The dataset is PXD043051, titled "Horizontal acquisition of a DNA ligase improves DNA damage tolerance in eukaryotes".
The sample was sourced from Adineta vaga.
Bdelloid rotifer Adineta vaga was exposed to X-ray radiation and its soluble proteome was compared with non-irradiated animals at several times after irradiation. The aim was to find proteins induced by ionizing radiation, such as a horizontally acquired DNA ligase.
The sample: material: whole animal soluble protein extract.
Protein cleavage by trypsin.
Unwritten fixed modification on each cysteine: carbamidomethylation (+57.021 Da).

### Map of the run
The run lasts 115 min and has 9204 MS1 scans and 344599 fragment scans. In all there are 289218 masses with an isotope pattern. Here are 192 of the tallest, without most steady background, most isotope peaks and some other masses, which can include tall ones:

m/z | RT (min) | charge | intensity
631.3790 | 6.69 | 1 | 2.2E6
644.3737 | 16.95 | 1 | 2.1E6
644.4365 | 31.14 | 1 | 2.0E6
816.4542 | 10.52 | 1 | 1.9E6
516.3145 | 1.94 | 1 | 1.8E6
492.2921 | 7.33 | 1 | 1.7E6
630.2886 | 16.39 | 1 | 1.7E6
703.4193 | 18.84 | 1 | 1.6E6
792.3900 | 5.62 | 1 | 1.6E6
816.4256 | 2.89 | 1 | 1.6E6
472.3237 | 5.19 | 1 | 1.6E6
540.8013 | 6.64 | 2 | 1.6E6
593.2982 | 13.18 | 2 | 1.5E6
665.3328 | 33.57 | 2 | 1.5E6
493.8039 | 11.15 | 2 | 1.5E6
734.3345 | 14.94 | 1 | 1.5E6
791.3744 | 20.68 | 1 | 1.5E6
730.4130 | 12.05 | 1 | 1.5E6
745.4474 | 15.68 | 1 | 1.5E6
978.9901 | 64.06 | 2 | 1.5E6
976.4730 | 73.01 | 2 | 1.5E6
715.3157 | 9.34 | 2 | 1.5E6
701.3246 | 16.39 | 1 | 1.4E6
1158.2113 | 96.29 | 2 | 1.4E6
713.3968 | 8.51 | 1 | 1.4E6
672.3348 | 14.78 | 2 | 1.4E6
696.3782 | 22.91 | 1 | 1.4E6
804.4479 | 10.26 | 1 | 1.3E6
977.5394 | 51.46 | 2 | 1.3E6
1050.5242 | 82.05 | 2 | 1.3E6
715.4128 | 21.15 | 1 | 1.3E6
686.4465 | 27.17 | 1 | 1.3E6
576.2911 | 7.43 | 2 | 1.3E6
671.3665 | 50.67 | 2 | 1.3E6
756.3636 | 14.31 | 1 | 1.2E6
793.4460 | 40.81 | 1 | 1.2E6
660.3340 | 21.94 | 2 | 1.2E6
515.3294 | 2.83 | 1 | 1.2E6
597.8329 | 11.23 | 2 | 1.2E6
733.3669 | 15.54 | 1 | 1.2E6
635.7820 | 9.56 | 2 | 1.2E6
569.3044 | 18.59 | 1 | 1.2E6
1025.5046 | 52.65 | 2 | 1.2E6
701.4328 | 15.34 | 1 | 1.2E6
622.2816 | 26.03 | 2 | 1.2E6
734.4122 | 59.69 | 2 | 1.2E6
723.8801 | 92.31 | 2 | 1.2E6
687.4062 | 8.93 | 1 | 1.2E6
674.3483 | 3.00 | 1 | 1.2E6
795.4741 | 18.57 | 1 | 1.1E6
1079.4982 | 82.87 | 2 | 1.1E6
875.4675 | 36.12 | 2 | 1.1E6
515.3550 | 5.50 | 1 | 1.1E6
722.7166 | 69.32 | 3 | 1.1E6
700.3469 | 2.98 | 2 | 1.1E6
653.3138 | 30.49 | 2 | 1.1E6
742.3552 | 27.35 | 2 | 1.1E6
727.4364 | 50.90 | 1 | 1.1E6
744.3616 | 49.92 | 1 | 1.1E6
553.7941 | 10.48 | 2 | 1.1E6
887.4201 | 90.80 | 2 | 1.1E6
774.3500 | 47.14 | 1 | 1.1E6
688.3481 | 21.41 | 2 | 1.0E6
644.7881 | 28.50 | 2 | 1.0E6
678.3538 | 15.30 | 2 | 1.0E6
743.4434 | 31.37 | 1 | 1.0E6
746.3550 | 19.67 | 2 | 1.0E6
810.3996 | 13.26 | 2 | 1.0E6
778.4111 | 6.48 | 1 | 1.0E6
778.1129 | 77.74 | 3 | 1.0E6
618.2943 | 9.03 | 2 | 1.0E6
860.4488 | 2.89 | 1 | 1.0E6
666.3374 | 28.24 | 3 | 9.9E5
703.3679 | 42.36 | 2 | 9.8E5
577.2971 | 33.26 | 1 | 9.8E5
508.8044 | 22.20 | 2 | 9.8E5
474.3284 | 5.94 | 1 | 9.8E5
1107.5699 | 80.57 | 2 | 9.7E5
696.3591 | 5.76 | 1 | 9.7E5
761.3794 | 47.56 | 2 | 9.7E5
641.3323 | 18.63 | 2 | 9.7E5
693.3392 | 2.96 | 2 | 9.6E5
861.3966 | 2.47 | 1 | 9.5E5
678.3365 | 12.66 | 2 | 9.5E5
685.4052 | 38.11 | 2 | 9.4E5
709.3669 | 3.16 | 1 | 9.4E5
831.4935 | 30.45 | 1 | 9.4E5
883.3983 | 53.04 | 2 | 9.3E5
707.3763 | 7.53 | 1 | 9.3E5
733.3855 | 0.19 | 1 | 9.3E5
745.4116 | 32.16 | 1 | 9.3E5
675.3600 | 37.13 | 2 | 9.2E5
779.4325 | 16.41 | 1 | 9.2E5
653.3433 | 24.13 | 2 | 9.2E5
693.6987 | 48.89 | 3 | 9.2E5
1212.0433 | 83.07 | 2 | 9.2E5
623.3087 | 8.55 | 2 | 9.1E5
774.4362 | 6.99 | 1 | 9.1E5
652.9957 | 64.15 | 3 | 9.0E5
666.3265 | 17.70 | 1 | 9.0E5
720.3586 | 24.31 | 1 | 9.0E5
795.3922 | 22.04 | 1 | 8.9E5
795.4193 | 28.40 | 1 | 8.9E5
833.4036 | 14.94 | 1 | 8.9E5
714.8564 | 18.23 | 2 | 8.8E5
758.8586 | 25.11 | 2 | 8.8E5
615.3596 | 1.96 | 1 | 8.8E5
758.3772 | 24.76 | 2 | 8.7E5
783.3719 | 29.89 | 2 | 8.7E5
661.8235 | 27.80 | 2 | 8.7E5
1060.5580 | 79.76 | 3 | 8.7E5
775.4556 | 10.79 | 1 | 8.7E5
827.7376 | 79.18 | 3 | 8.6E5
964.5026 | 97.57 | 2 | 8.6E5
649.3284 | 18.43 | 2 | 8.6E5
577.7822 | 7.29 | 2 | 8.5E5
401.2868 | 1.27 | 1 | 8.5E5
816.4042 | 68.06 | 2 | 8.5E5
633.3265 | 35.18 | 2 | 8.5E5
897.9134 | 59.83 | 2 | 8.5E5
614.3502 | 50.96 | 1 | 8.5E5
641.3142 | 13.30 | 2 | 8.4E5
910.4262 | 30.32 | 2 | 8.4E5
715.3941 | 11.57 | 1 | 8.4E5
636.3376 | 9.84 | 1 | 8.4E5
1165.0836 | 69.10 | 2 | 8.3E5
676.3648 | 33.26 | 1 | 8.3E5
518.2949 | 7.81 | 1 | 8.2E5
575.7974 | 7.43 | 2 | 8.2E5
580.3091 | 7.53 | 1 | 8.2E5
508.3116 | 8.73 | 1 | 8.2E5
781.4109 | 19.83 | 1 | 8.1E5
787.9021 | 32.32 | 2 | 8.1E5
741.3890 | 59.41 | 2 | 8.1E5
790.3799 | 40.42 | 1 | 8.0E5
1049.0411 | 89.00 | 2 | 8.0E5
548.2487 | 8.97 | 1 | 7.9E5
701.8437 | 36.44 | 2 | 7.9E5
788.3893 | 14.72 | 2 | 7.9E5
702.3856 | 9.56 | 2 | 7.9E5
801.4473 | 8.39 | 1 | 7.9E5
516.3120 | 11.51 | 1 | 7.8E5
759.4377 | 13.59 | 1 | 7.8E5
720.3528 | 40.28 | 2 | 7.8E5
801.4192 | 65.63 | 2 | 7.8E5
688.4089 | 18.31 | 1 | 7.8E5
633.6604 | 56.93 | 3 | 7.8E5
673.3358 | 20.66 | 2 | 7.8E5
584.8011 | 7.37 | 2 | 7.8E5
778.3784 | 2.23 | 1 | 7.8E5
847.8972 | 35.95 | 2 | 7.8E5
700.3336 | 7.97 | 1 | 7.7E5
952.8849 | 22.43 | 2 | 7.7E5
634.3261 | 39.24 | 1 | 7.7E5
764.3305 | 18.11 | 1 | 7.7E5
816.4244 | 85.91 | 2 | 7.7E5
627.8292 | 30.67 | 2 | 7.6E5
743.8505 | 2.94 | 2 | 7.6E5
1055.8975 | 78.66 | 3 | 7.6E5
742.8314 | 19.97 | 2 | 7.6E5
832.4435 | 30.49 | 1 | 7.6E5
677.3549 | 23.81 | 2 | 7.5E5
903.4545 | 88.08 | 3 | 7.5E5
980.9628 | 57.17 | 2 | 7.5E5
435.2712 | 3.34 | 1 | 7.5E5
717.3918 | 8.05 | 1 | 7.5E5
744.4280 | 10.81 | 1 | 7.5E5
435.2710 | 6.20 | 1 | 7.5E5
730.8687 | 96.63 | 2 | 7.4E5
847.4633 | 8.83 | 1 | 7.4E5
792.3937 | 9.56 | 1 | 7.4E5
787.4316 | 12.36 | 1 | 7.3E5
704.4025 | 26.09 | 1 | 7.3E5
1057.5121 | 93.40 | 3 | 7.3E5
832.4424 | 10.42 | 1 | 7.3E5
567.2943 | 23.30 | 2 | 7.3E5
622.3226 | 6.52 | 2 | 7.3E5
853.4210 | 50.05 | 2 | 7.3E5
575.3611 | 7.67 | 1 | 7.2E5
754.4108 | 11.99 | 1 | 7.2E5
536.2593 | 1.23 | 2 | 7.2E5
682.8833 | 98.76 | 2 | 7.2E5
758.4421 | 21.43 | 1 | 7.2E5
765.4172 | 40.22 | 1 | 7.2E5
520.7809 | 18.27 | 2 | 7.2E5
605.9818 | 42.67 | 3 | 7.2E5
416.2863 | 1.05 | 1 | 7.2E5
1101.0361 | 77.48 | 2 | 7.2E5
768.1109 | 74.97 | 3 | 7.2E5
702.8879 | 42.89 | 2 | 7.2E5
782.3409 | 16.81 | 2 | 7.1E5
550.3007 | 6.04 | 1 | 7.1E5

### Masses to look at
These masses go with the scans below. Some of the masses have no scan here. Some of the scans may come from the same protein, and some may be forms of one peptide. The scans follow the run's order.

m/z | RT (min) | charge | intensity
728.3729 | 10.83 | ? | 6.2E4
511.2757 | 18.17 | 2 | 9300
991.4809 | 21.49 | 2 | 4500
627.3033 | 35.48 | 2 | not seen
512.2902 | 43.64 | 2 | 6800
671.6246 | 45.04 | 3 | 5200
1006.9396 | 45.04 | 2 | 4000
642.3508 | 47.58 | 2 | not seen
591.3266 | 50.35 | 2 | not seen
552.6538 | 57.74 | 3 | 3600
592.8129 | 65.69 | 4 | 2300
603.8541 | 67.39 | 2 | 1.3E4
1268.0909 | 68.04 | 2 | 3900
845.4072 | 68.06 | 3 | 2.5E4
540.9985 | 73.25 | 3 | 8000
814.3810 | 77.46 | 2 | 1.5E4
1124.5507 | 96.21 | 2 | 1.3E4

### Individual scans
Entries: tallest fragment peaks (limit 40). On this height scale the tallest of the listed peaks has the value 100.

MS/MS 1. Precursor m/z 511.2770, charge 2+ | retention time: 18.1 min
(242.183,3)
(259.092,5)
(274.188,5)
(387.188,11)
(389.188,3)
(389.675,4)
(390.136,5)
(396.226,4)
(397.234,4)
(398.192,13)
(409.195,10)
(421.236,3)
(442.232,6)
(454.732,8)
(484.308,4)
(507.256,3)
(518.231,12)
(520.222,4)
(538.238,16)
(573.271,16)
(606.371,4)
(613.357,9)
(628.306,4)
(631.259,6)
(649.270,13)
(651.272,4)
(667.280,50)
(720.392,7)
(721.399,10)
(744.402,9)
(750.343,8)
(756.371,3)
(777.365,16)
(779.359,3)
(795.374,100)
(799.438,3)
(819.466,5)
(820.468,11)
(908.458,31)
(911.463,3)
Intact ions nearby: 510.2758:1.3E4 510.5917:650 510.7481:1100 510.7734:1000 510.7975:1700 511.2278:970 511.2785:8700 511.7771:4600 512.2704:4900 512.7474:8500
Ions assigned:
- y3, 409.195
- y4, 538.238
- y5, 667.280
- y6, 795.374
- y6++, 398.192
- y7, 908.458
- y7++, 454.732
- b4, 484.308
- b5, 613.357
- b6, 744.402
- y4-H2O, 520.222
- y5-H2O, 649.270
- y6-H2O, 777.365
- y6-H2O++, 389.188
- y6-NH3++, 389.675
- EE internal, 259.092
- KEE internal, 387.188
- EEM internal, 390.136
- KEEM internal, 518.231
Rank 1: LIKEEMMK (prob. 99%)

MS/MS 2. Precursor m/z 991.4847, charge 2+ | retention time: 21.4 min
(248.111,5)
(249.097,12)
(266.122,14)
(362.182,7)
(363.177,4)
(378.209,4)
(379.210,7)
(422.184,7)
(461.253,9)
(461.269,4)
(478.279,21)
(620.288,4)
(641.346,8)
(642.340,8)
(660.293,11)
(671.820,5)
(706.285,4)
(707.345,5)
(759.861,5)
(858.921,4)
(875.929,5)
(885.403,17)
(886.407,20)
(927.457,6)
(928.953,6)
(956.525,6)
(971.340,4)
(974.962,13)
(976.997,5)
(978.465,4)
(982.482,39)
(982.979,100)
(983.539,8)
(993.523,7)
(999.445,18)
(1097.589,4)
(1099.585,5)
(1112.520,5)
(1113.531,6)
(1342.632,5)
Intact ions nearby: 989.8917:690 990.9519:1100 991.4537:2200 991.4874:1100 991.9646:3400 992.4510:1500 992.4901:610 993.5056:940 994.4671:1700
Ions assigned:
- y3, 422.184
- y5, 660.293
- y7, 885.403
- y8, 999.445
- y9, 1112.520
- y14++, 858.921
- y15++, 927.457
- b2, 266.122
- b3, 379.210
- b4, 478.279
- b5, 641.346
- b8, 983.539
- b9, 1097.589
- b2-H2O, 248.111
- b2-NH3, 249.097
- b3-NH3, 362.182
- b4-NH3, 461.253
- precursor-H2O++, 982.482
- precursor-NH3++, 982.979
- y9 isotope, 1113.531
Rank 1: QHIVYTQLNPQTHSCR (prob. 99%)

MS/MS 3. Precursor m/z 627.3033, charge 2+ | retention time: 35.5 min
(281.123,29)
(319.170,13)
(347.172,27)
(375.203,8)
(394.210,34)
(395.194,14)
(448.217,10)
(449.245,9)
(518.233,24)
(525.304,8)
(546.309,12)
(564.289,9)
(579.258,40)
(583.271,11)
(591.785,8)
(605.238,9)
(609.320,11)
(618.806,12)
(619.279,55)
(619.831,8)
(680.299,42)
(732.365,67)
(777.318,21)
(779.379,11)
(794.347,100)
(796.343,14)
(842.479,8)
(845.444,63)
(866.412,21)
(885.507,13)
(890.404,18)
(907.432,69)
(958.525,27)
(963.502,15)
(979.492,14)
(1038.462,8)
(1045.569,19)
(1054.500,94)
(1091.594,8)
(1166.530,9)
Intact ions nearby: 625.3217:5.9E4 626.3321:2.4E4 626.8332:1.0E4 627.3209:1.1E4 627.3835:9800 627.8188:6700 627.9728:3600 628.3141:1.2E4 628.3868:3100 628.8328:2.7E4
Ions assigned:
- y3, 319.170
- y4, 448.217
- y5, 579.258
- y6, 680.299
- y7, 794.347
- y8, 907.432
- y9, 1054.500
- y10++, 591.785
- b3, 347.172
- y5-H2O++, 281.123
- y7-NH3, 777.318
- y8-NH3, 890.404
- y10-NH3++, 583.271
- FLN internal, 375.203
Rank 1: AQFLNTMEGSR (prob. 99%)

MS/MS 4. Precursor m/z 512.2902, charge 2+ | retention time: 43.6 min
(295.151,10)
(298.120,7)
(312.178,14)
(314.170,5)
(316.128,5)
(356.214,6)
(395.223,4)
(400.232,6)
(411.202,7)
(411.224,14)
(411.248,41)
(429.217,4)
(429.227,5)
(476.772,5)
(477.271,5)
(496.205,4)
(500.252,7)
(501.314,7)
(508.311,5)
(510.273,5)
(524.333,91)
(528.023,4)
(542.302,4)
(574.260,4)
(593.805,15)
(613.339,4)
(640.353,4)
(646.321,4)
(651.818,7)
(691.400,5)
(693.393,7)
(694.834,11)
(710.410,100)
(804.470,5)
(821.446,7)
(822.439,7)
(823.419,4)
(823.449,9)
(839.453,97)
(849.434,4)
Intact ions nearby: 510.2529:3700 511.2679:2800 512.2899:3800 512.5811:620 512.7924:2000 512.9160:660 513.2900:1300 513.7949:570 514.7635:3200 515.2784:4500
Ions assigned:
- y2, 312.178
- y3, 411.248
- y4, 524.333
- y5, 710.410
- y6, 839.453
- y7++, 476.772
- b3, 314.170
- b4, 500.252
- b5, 613.339
- y2-NH3, 295.151
- y5-NH3, 693.393
- y6-H2O, 821.446
- y6-NH3, 822.439
- y6-H2O++, 411.224
- EW-H2O internal, 298.120
- EW internal, 316.128
- LEW-H2O internal, 411.202
- LEW internal, 429.217
- LEWL internal, 542.302
- y7++ isotope, 477.271
Rank 1: ALEWLVHR (prob. 99%)

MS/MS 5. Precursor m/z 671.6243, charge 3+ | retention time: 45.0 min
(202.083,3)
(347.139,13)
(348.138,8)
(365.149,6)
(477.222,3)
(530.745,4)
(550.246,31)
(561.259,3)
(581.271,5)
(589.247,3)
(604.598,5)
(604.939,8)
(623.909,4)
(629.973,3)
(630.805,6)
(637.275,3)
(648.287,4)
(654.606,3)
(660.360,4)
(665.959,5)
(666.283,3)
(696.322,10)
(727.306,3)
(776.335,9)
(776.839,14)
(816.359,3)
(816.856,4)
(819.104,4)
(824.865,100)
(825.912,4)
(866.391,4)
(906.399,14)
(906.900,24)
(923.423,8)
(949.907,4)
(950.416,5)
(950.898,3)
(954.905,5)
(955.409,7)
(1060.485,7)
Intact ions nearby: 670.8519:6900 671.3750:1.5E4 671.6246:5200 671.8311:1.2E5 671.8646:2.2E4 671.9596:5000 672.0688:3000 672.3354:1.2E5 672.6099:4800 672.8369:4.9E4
Ions assigned:
- y4, 581.271
- y7, 866.391
- y8, 923.423
- y9, 1060.485
- y9++, 530.745
- y11++, 630.805
- y12++, 696.322
- y13++, 776.335
- y14++, 824.865
- y14+++, 550.246
- y15++, 906.399
- y15+++, 604.598
- y16++, 949.907
- b2, 202.083
- b3, 365.149
- y14-NH3++, 816.359
- b3-H2O, 347.139
- precursor-NH3+++, 665.959
- PCMSL internal, 589.247
- y13++ isotope, 776.839
- y14-NH3++ isotope, 816.856
- y15++ isotope, 906.900
- y16++ isotope, 950.416
Rank 1: NSYPCMSLHGGIDQYDR (prob. 99%)

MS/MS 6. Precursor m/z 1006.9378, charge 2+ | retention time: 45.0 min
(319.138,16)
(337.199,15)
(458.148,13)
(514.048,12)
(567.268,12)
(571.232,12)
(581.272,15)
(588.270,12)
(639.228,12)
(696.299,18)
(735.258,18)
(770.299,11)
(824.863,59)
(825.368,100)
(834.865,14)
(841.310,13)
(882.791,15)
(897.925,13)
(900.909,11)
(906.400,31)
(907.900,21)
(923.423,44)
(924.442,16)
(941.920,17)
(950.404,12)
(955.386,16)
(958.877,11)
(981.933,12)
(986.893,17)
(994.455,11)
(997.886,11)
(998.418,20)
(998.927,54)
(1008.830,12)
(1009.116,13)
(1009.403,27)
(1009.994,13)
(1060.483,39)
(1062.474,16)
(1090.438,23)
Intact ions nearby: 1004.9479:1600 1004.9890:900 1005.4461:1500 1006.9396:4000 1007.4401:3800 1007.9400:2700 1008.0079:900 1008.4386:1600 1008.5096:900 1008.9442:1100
The same neutral mass as scan 5, at another charge and at about the same time. Recurring here: that scan's y4, y8, y9, y14++ and y15++.
Ions assigned:
- y4, 581.272
- y5, 696.299
- y8, 923.423
- y9, 1060.483
- y14++, 824.863
- y15++, 906.400
- b9, 1090.438
- b6-H2O, 735.258
- precursor-NH3++, 998.418
- y14++ isotope, 825.368
Rank 1: NSYPCMSLHGGIDQYDR (prob. 90%)

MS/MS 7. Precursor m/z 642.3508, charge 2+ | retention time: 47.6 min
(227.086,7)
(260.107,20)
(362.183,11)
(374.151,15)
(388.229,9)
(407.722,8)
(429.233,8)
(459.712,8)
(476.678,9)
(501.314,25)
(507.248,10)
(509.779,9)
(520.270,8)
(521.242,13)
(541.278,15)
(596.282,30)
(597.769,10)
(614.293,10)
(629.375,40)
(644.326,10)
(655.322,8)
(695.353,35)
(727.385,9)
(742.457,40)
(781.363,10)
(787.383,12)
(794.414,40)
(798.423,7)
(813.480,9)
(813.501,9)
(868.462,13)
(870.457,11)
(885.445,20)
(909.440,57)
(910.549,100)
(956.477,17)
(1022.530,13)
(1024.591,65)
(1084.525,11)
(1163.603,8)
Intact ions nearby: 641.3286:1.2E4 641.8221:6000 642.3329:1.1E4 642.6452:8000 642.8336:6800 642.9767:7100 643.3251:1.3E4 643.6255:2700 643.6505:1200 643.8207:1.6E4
Ions assigned:
- y3, 388.229
- y4, 501.314
- y5, 629.375
- y6, 742.457
- y7, 813.501
- y8, 910.549
- y9, 1024.591
- b2, 260.107
- b3, 374.151
- b6, 655.322
Rank 1: MQNPALQLVNR (prob. 99%)

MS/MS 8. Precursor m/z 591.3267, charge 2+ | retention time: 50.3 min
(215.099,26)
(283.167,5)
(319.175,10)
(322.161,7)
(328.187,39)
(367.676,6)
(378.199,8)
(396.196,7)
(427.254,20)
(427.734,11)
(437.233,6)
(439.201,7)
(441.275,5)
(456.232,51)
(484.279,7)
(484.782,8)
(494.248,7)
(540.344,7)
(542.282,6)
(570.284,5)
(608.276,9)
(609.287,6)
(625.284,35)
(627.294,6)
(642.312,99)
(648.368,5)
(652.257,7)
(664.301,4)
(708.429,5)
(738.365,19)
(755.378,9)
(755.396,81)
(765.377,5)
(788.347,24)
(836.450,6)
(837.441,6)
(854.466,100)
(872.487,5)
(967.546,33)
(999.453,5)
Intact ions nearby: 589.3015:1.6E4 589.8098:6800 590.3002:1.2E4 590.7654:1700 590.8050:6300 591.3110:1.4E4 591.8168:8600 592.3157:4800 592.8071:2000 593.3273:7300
Ions assigned:
- y3, 319.175
- y4, 456.232
- y5, 642.312
- y6, 755.396
- y6++, 378.199
- y7, 854.466
- y7++, 427.734
- y8, 967.546
- y8++, 484.279
- b2, 215.099
- b3, 328.187
- b4, 427.254
- b5, 540.344
- y4-NH3, 439.201
- y5-NH3, 625.284
- y6-NH3, 738.365
- y7-H2O, 836.450
- y7-NH3, 837.441
- LWH internal, 437.233
- LWHG internal, 494.248
Rank 1: DVLVLWHGSR (prob. 99%)

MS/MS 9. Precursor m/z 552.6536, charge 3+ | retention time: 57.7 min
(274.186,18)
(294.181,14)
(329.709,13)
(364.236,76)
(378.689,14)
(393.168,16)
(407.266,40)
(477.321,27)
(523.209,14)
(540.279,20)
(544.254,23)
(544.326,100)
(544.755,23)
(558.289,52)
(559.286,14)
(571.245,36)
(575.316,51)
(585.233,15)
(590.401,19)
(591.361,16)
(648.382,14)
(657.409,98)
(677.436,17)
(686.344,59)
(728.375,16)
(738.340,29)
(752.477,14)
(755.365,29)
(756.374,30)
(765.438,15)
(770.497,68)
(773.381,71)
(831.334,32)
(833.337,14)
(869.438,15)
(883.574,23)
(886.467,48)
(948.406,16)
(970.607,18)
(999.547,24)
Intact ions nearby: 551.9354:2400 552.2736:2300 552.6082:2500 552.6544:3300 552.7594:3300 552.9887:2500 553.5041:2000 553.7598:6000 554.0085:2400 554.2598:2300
Ions assigned: no assignments
Rank 1: not identified

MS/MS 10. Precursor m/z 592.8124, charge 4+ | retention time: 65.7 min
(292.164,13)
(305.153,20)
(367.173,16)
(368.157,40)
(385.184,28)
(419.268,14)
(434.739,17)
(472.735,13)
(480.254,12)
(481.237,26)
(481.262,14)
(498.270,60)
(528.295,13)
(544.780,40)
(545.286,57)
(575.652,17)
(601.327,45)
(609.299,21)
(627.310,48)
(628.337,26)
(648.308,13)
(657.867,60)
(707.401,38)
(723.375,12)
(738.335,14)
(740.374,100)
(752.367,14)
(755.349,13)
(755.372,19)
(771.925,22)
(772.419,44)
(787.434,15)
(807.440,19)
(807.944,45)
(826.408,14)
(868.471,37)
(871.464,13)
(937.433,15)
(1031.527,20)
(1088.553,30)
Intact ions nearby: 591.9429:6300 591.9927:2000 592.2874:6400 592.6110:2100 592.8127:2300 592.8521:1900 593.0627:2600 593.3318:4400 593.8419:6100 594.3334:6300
Ions assigned:
- y4, 528.295
- y6, 740.374
- y7, 868.471
- y7++, 434.739
- y8, 1031.527
- y9, 1088.553
- y9++, 544.780
- y10++, 601.327
- y11++, 657.867
- y12++, 707.401
- y13++, 771.925
- y14++, 807.440
- y15++, 871.464
- b3, 385.184
- b4, 498.270
- b5, 627.310
- b6, 755.372
- b7, 826.408
- b3-H2O, 367.173
- b3-NH3, 368.157
- b4-H2O, 480.254
- b4-NH3, 481.237
- b5-H2O, 609.299
- b6-NH3, 738.335
- b8-H2O, 937.433
- YK internal, 292.164
Rank 1: QQQLEQAEVLLGYKPDLHMK (prob. 99%)

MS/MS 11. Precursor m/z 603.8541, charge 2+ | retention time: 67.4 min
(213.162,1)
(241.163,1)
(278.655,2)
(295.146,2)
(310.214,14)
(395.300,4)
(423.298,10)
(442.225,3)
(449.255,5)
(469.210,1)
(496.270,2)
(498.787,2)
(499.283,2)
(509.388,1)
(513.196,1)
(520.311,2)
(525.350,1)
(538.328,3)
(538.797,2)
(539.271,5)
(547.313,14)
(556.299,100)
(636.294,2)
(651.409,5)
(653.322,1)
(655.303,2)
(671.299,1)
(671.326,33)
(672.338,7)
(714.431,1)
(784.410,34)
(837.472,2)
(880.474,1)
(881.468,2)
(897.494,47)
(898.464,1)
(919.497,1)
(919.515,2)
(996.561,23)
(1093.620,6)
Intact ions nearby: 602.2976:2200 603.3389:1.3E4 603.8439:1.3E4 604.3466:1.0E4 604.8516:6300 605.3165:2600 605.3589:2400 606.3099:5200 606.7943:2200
Ions assigned:
- y4, 556.299
- y5, 671.326
- y6, 784.410
- y7, 897.494
- y7++, 449.255
- y8, 996.561
- y8++, 498.787
- y9, 1093.620
- y9++, 547.313
- b3, 310.214
- b4, 423.298
- b6, 651.409
- y3-NH3, 442.225
- y4-NH3, 539.271
- y5-H2O, 653.322
- y7-NH3, 880.474
- y9-NH3++, 538.797
- a4, 395.300
- VL internal, 213.162
- PVLLD internal, 538.328
Rank 1: LPVLLDPFHR (prob. 99%)

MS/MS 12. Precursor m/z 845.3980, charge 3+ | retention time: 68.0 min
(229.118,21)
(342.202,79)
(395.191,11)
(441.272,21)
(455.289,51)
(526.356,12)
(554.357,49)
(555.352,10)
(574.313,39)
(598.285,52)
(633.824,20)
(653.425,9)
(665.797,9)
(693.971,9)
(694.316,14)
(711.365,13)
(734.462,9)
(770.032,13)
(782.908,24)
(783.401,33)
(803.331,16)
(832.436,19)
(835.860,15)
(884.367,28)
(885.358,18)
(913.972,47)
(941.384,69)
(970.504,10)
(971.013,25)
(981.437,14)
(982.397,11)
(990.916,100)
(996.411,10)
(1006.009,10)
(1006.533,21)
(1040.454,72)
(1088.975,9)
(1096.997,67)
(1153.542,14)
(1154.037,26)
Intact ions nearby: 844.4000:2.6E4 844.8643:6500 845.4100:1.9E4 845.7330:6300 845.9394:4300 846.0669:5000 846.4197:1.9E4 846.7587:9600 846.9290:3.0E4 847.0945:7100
Ions assigned:
- y4, 574.313
- y7, 981.437
- y13++, 884.367
- y14++, 941.384
- y15++, 990.916
- y16++, 1040.454
- y17++, 1096.997
- y18++, 1153.542
- b2, 229.118
- b3, 342.202
- b4, 455.289
- b5, 554.357
- b6, 653.425
- y15-NH3++, 982.397
- y18++ isotope, 1154.037
Rank 1: DLILVVNYDCPNHYEDYVHR (prob. 90%)

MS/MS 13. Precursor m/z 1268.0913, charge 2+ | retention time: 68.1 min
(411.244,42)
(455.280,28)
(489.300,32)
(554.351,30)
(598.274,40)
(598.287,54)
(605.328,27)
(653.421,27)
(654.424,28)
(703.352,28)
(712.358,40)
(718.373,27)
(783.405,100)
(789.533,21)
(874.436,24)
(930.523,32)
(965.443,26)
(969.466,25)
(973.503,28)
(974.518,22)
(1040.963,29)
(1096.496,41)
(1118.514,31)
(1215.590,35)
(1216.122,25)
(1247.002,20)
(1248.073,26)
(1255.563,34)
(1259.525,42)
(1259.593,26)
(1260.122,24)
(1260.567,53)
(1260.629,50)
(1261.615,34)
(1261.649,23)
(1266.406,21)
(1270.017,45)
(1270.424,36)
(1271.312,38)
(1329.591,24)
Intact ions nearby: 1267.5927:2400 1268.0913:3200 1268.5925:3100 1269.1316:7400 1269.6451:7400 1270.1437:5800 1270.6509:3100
Ions assigned:
- y3, 411.244
- y10, 1329.591
- b4, 455.280
- b5, 554.351
- b6, 653.421
- b8, 930.523
- b6 isotope, 654.424
Rank 1: DLILVVNYDCPNHYEDYVHR via the M+1 peak (prob. 80%)

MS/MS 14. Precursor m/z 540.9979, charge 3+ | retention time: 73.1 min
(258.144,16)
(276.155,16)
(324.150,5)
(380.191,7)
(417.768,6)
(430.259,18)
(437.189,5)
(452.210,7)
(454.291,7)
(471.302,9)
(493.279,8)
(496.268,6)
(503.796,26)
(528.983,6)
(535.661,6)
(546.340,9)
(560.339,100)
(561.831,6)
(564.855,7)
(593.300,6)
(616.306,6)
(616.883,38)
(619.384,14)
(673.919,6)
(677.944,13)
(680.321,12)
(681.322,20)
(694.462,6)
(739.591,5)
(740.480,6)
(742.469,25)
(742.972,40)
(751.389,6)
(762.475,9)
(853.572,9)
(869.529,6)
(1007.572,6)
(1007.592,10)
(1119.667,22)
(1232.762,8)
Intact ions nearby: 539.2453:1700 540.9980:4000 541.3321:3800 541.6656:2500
Ions assigned:
- y2, 276.155
- y6, 762.475
- y9++, 564.855
- y11++, 677.944
- y12++, 742.469
- b3, 380.191
- b4, 493.279
- b7++, 430.259
- b8++, 503.796
- b9, 1119.667
- b9++, 560.339
- b10, 1232.762
- b10++, 616.883
- y2-H2O, 258.144
- y12++ isotope, 742.972
Rank 1: HELIRPLFLILEK (prob. 99%)

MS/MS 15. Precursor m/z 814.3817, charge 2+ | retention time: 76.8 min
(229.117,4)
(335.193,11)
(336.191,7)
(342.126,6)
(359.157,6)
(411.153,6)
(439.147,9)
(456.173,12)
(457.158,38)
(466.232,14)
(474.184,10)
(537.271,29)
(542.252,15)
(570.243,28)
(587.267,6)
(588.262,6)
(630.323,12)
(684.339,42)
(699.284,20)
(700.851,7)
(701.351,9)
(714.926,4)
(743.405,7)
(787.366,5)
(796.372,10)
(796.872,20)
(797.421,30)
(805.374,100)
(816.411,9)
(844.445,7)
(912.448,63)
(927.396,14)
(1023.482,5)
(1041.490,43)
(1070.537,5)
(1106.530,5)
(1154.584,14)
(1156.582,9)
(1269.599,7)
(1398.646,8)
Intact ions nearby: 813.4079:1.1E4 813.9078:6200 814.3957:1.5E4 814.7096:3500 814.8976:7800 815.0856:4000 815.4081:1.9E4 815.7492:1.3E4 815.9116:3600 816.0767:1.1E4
Ions assigned:
- y3, 335.193
- y4, 466.232
- y5, 537.271
- y6, 684.339
- y7, 797.421
- y8, 912.448
- y11, 1269.599
- y12, 1398.646
- b3, 359.157
- b3-NH3, 342.126
- b6-NH3, 699.284
- b8-NH3, 927.396
- precursor-H2O++, 805.374
- LD internal, 229.117
Rank 1: QTEELDDIFAMSTK (prob. 99%)

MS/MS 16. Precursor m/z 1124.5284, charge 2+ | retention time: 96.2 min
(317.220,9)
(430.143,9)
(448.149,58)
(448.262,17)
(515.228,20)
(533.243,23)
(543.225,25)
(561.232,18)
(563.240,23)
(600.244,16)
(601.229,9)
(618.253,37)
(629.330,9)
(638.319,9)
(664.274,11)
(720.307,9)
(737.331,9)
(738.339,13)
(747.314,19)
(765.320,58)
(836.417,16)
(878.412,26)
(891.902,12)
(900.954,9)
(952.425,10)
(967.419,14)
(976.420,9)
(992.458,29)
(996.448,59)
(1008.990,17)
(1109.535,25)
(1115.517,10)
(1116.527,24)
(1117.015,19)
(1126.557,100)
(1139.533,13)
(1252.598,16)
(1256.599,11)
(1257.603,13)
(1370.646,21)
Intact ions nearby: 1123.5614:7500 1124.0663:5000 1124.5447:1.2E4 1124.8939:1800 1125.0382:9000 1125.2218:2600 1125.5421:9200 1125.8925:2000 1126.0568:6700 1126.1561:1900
Ions assigned:
- y3, 317.220
- y4, 448.262
- y8, 836.417
- y9, 996.448
- y10, 1109.535
- y11, 1256.599
- y12, 1370.646
- y16++, 900.954
- y18++, 1008.990
- b4, 448.149
- b5, 561.232
- b6, 618.253
- b7, 765.320
- b8, 878.412
- b9, 992.458
- b10, 1139.533
- b11, 1252.598
- b4-H2O, 430.143
- b5-H2O, 543.225
- b6-H2O, 600.244
- b7-H2O, 747.314
- a7, 737.331
- precursor-H2O++, 1115.517
- y11 isotope, 1257.603
Rank 1: CATDLGFLNFICESTAMAVK (prob. 99%)

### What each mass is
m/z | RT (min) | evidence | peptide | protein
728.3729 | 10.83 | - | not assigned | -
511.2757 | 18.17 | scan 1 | LIKEEMMK | Probable ATP-dependent RNA helicase DDX46 (A0A814RTI7)
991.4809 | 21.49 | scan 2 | QHIVYTQLNPQTHSCR | Uncharacterized protein (A0A813PW97)
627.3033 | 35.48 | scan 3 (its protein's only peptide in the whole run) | AQFLNTMEGSR | Uncharacterized protein (A0A813T1R8) (rests on one peptide)
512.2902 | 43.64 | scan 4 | ALEWLVHR | a variant or close relative of HEAT repeat-containing protein 1 (A0A815AGZ2)
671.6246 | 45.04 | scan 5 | NSYPCMSLHGGIDQYDR | Probable ATP-dependent RNA helicase DDX46 (A0A814RTI7)
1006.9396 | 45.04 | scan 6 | NSYPCMSLHGGIDQYDR | Probable ATP-dependent RNA helicase DDX46 (A0A814RTI7)
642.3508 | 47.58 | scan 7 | MQNPALQLVNR | Probable ATP-dependent RNA helicase DDX46 (A0A814RTI7)
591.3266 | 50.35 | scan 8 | DVLVLWHGSR | Uncharacterized protein (A0A813PW97)
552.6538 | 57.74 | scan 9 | not assigned | -
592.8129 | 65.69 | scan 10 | QQQLEQAEVLLGYKPDLHMK | Uncharacterized protein (A0A813PW97)
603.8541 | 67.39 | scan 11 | LPVLLDPFHR | Uncharacterized protein (A0A813PW97)
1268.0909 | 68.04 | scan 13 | DLILVVNYDCPNHYEDYVHR via the M+1 peak (uncertain) | Probable ATP-dependent RNA helicase DDX46 (A0A814RTI7), if the peptide is right
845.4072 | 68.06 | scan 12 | DLILVVNYDCPNHYEDYVHR | Probable ATP-dependent RNA helicase DDX46 (A0A814RTI7)
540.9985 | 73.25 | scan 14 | HELIRPLFLILEK | a variant or close relative of HEAT repeat-containing protein 1 (A0A815AGZ2)
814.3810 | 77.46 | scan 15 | QTEELDDIFAMSTK | Probable ATP-dependent RNA helicase DDX46 (A0A814RTI7)
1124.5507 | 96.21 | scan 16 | CATDLGFLNFICESTAMAVK | a variant or close relative of HEAT repeat-containing protein 1 (A0A815AGZ2)

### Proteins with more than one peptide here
- Scans 1, 5, 6, 7, 12 and 15: 5 peptides of Probable ATP-dependent RNA helicase DDX46 (IZO911_LOCUS25097, A0A814RTI7, Adineta steineri). These scans cover residues 614-627, 957-973, 1002-1021 and 1326-1344 of its 1350 residues. Scan 13 may belong here too.
- Scans 2, 8, 10 and 11: 4 peptides of Uncharacterized protein (EDS130_LOCUS2724, A0A813PW97, Adineta ricciae). These scans cover residues 74-93, 239-254, 289-298 and 322-331 of its 395 residues.
- Scans 4, 14 and 16: 3 peptides of HEAT repeat-containing protein 1 (XAT740_LOCUS26692, A0A815AGZ2, Adineta ricciae) or of its close relatives.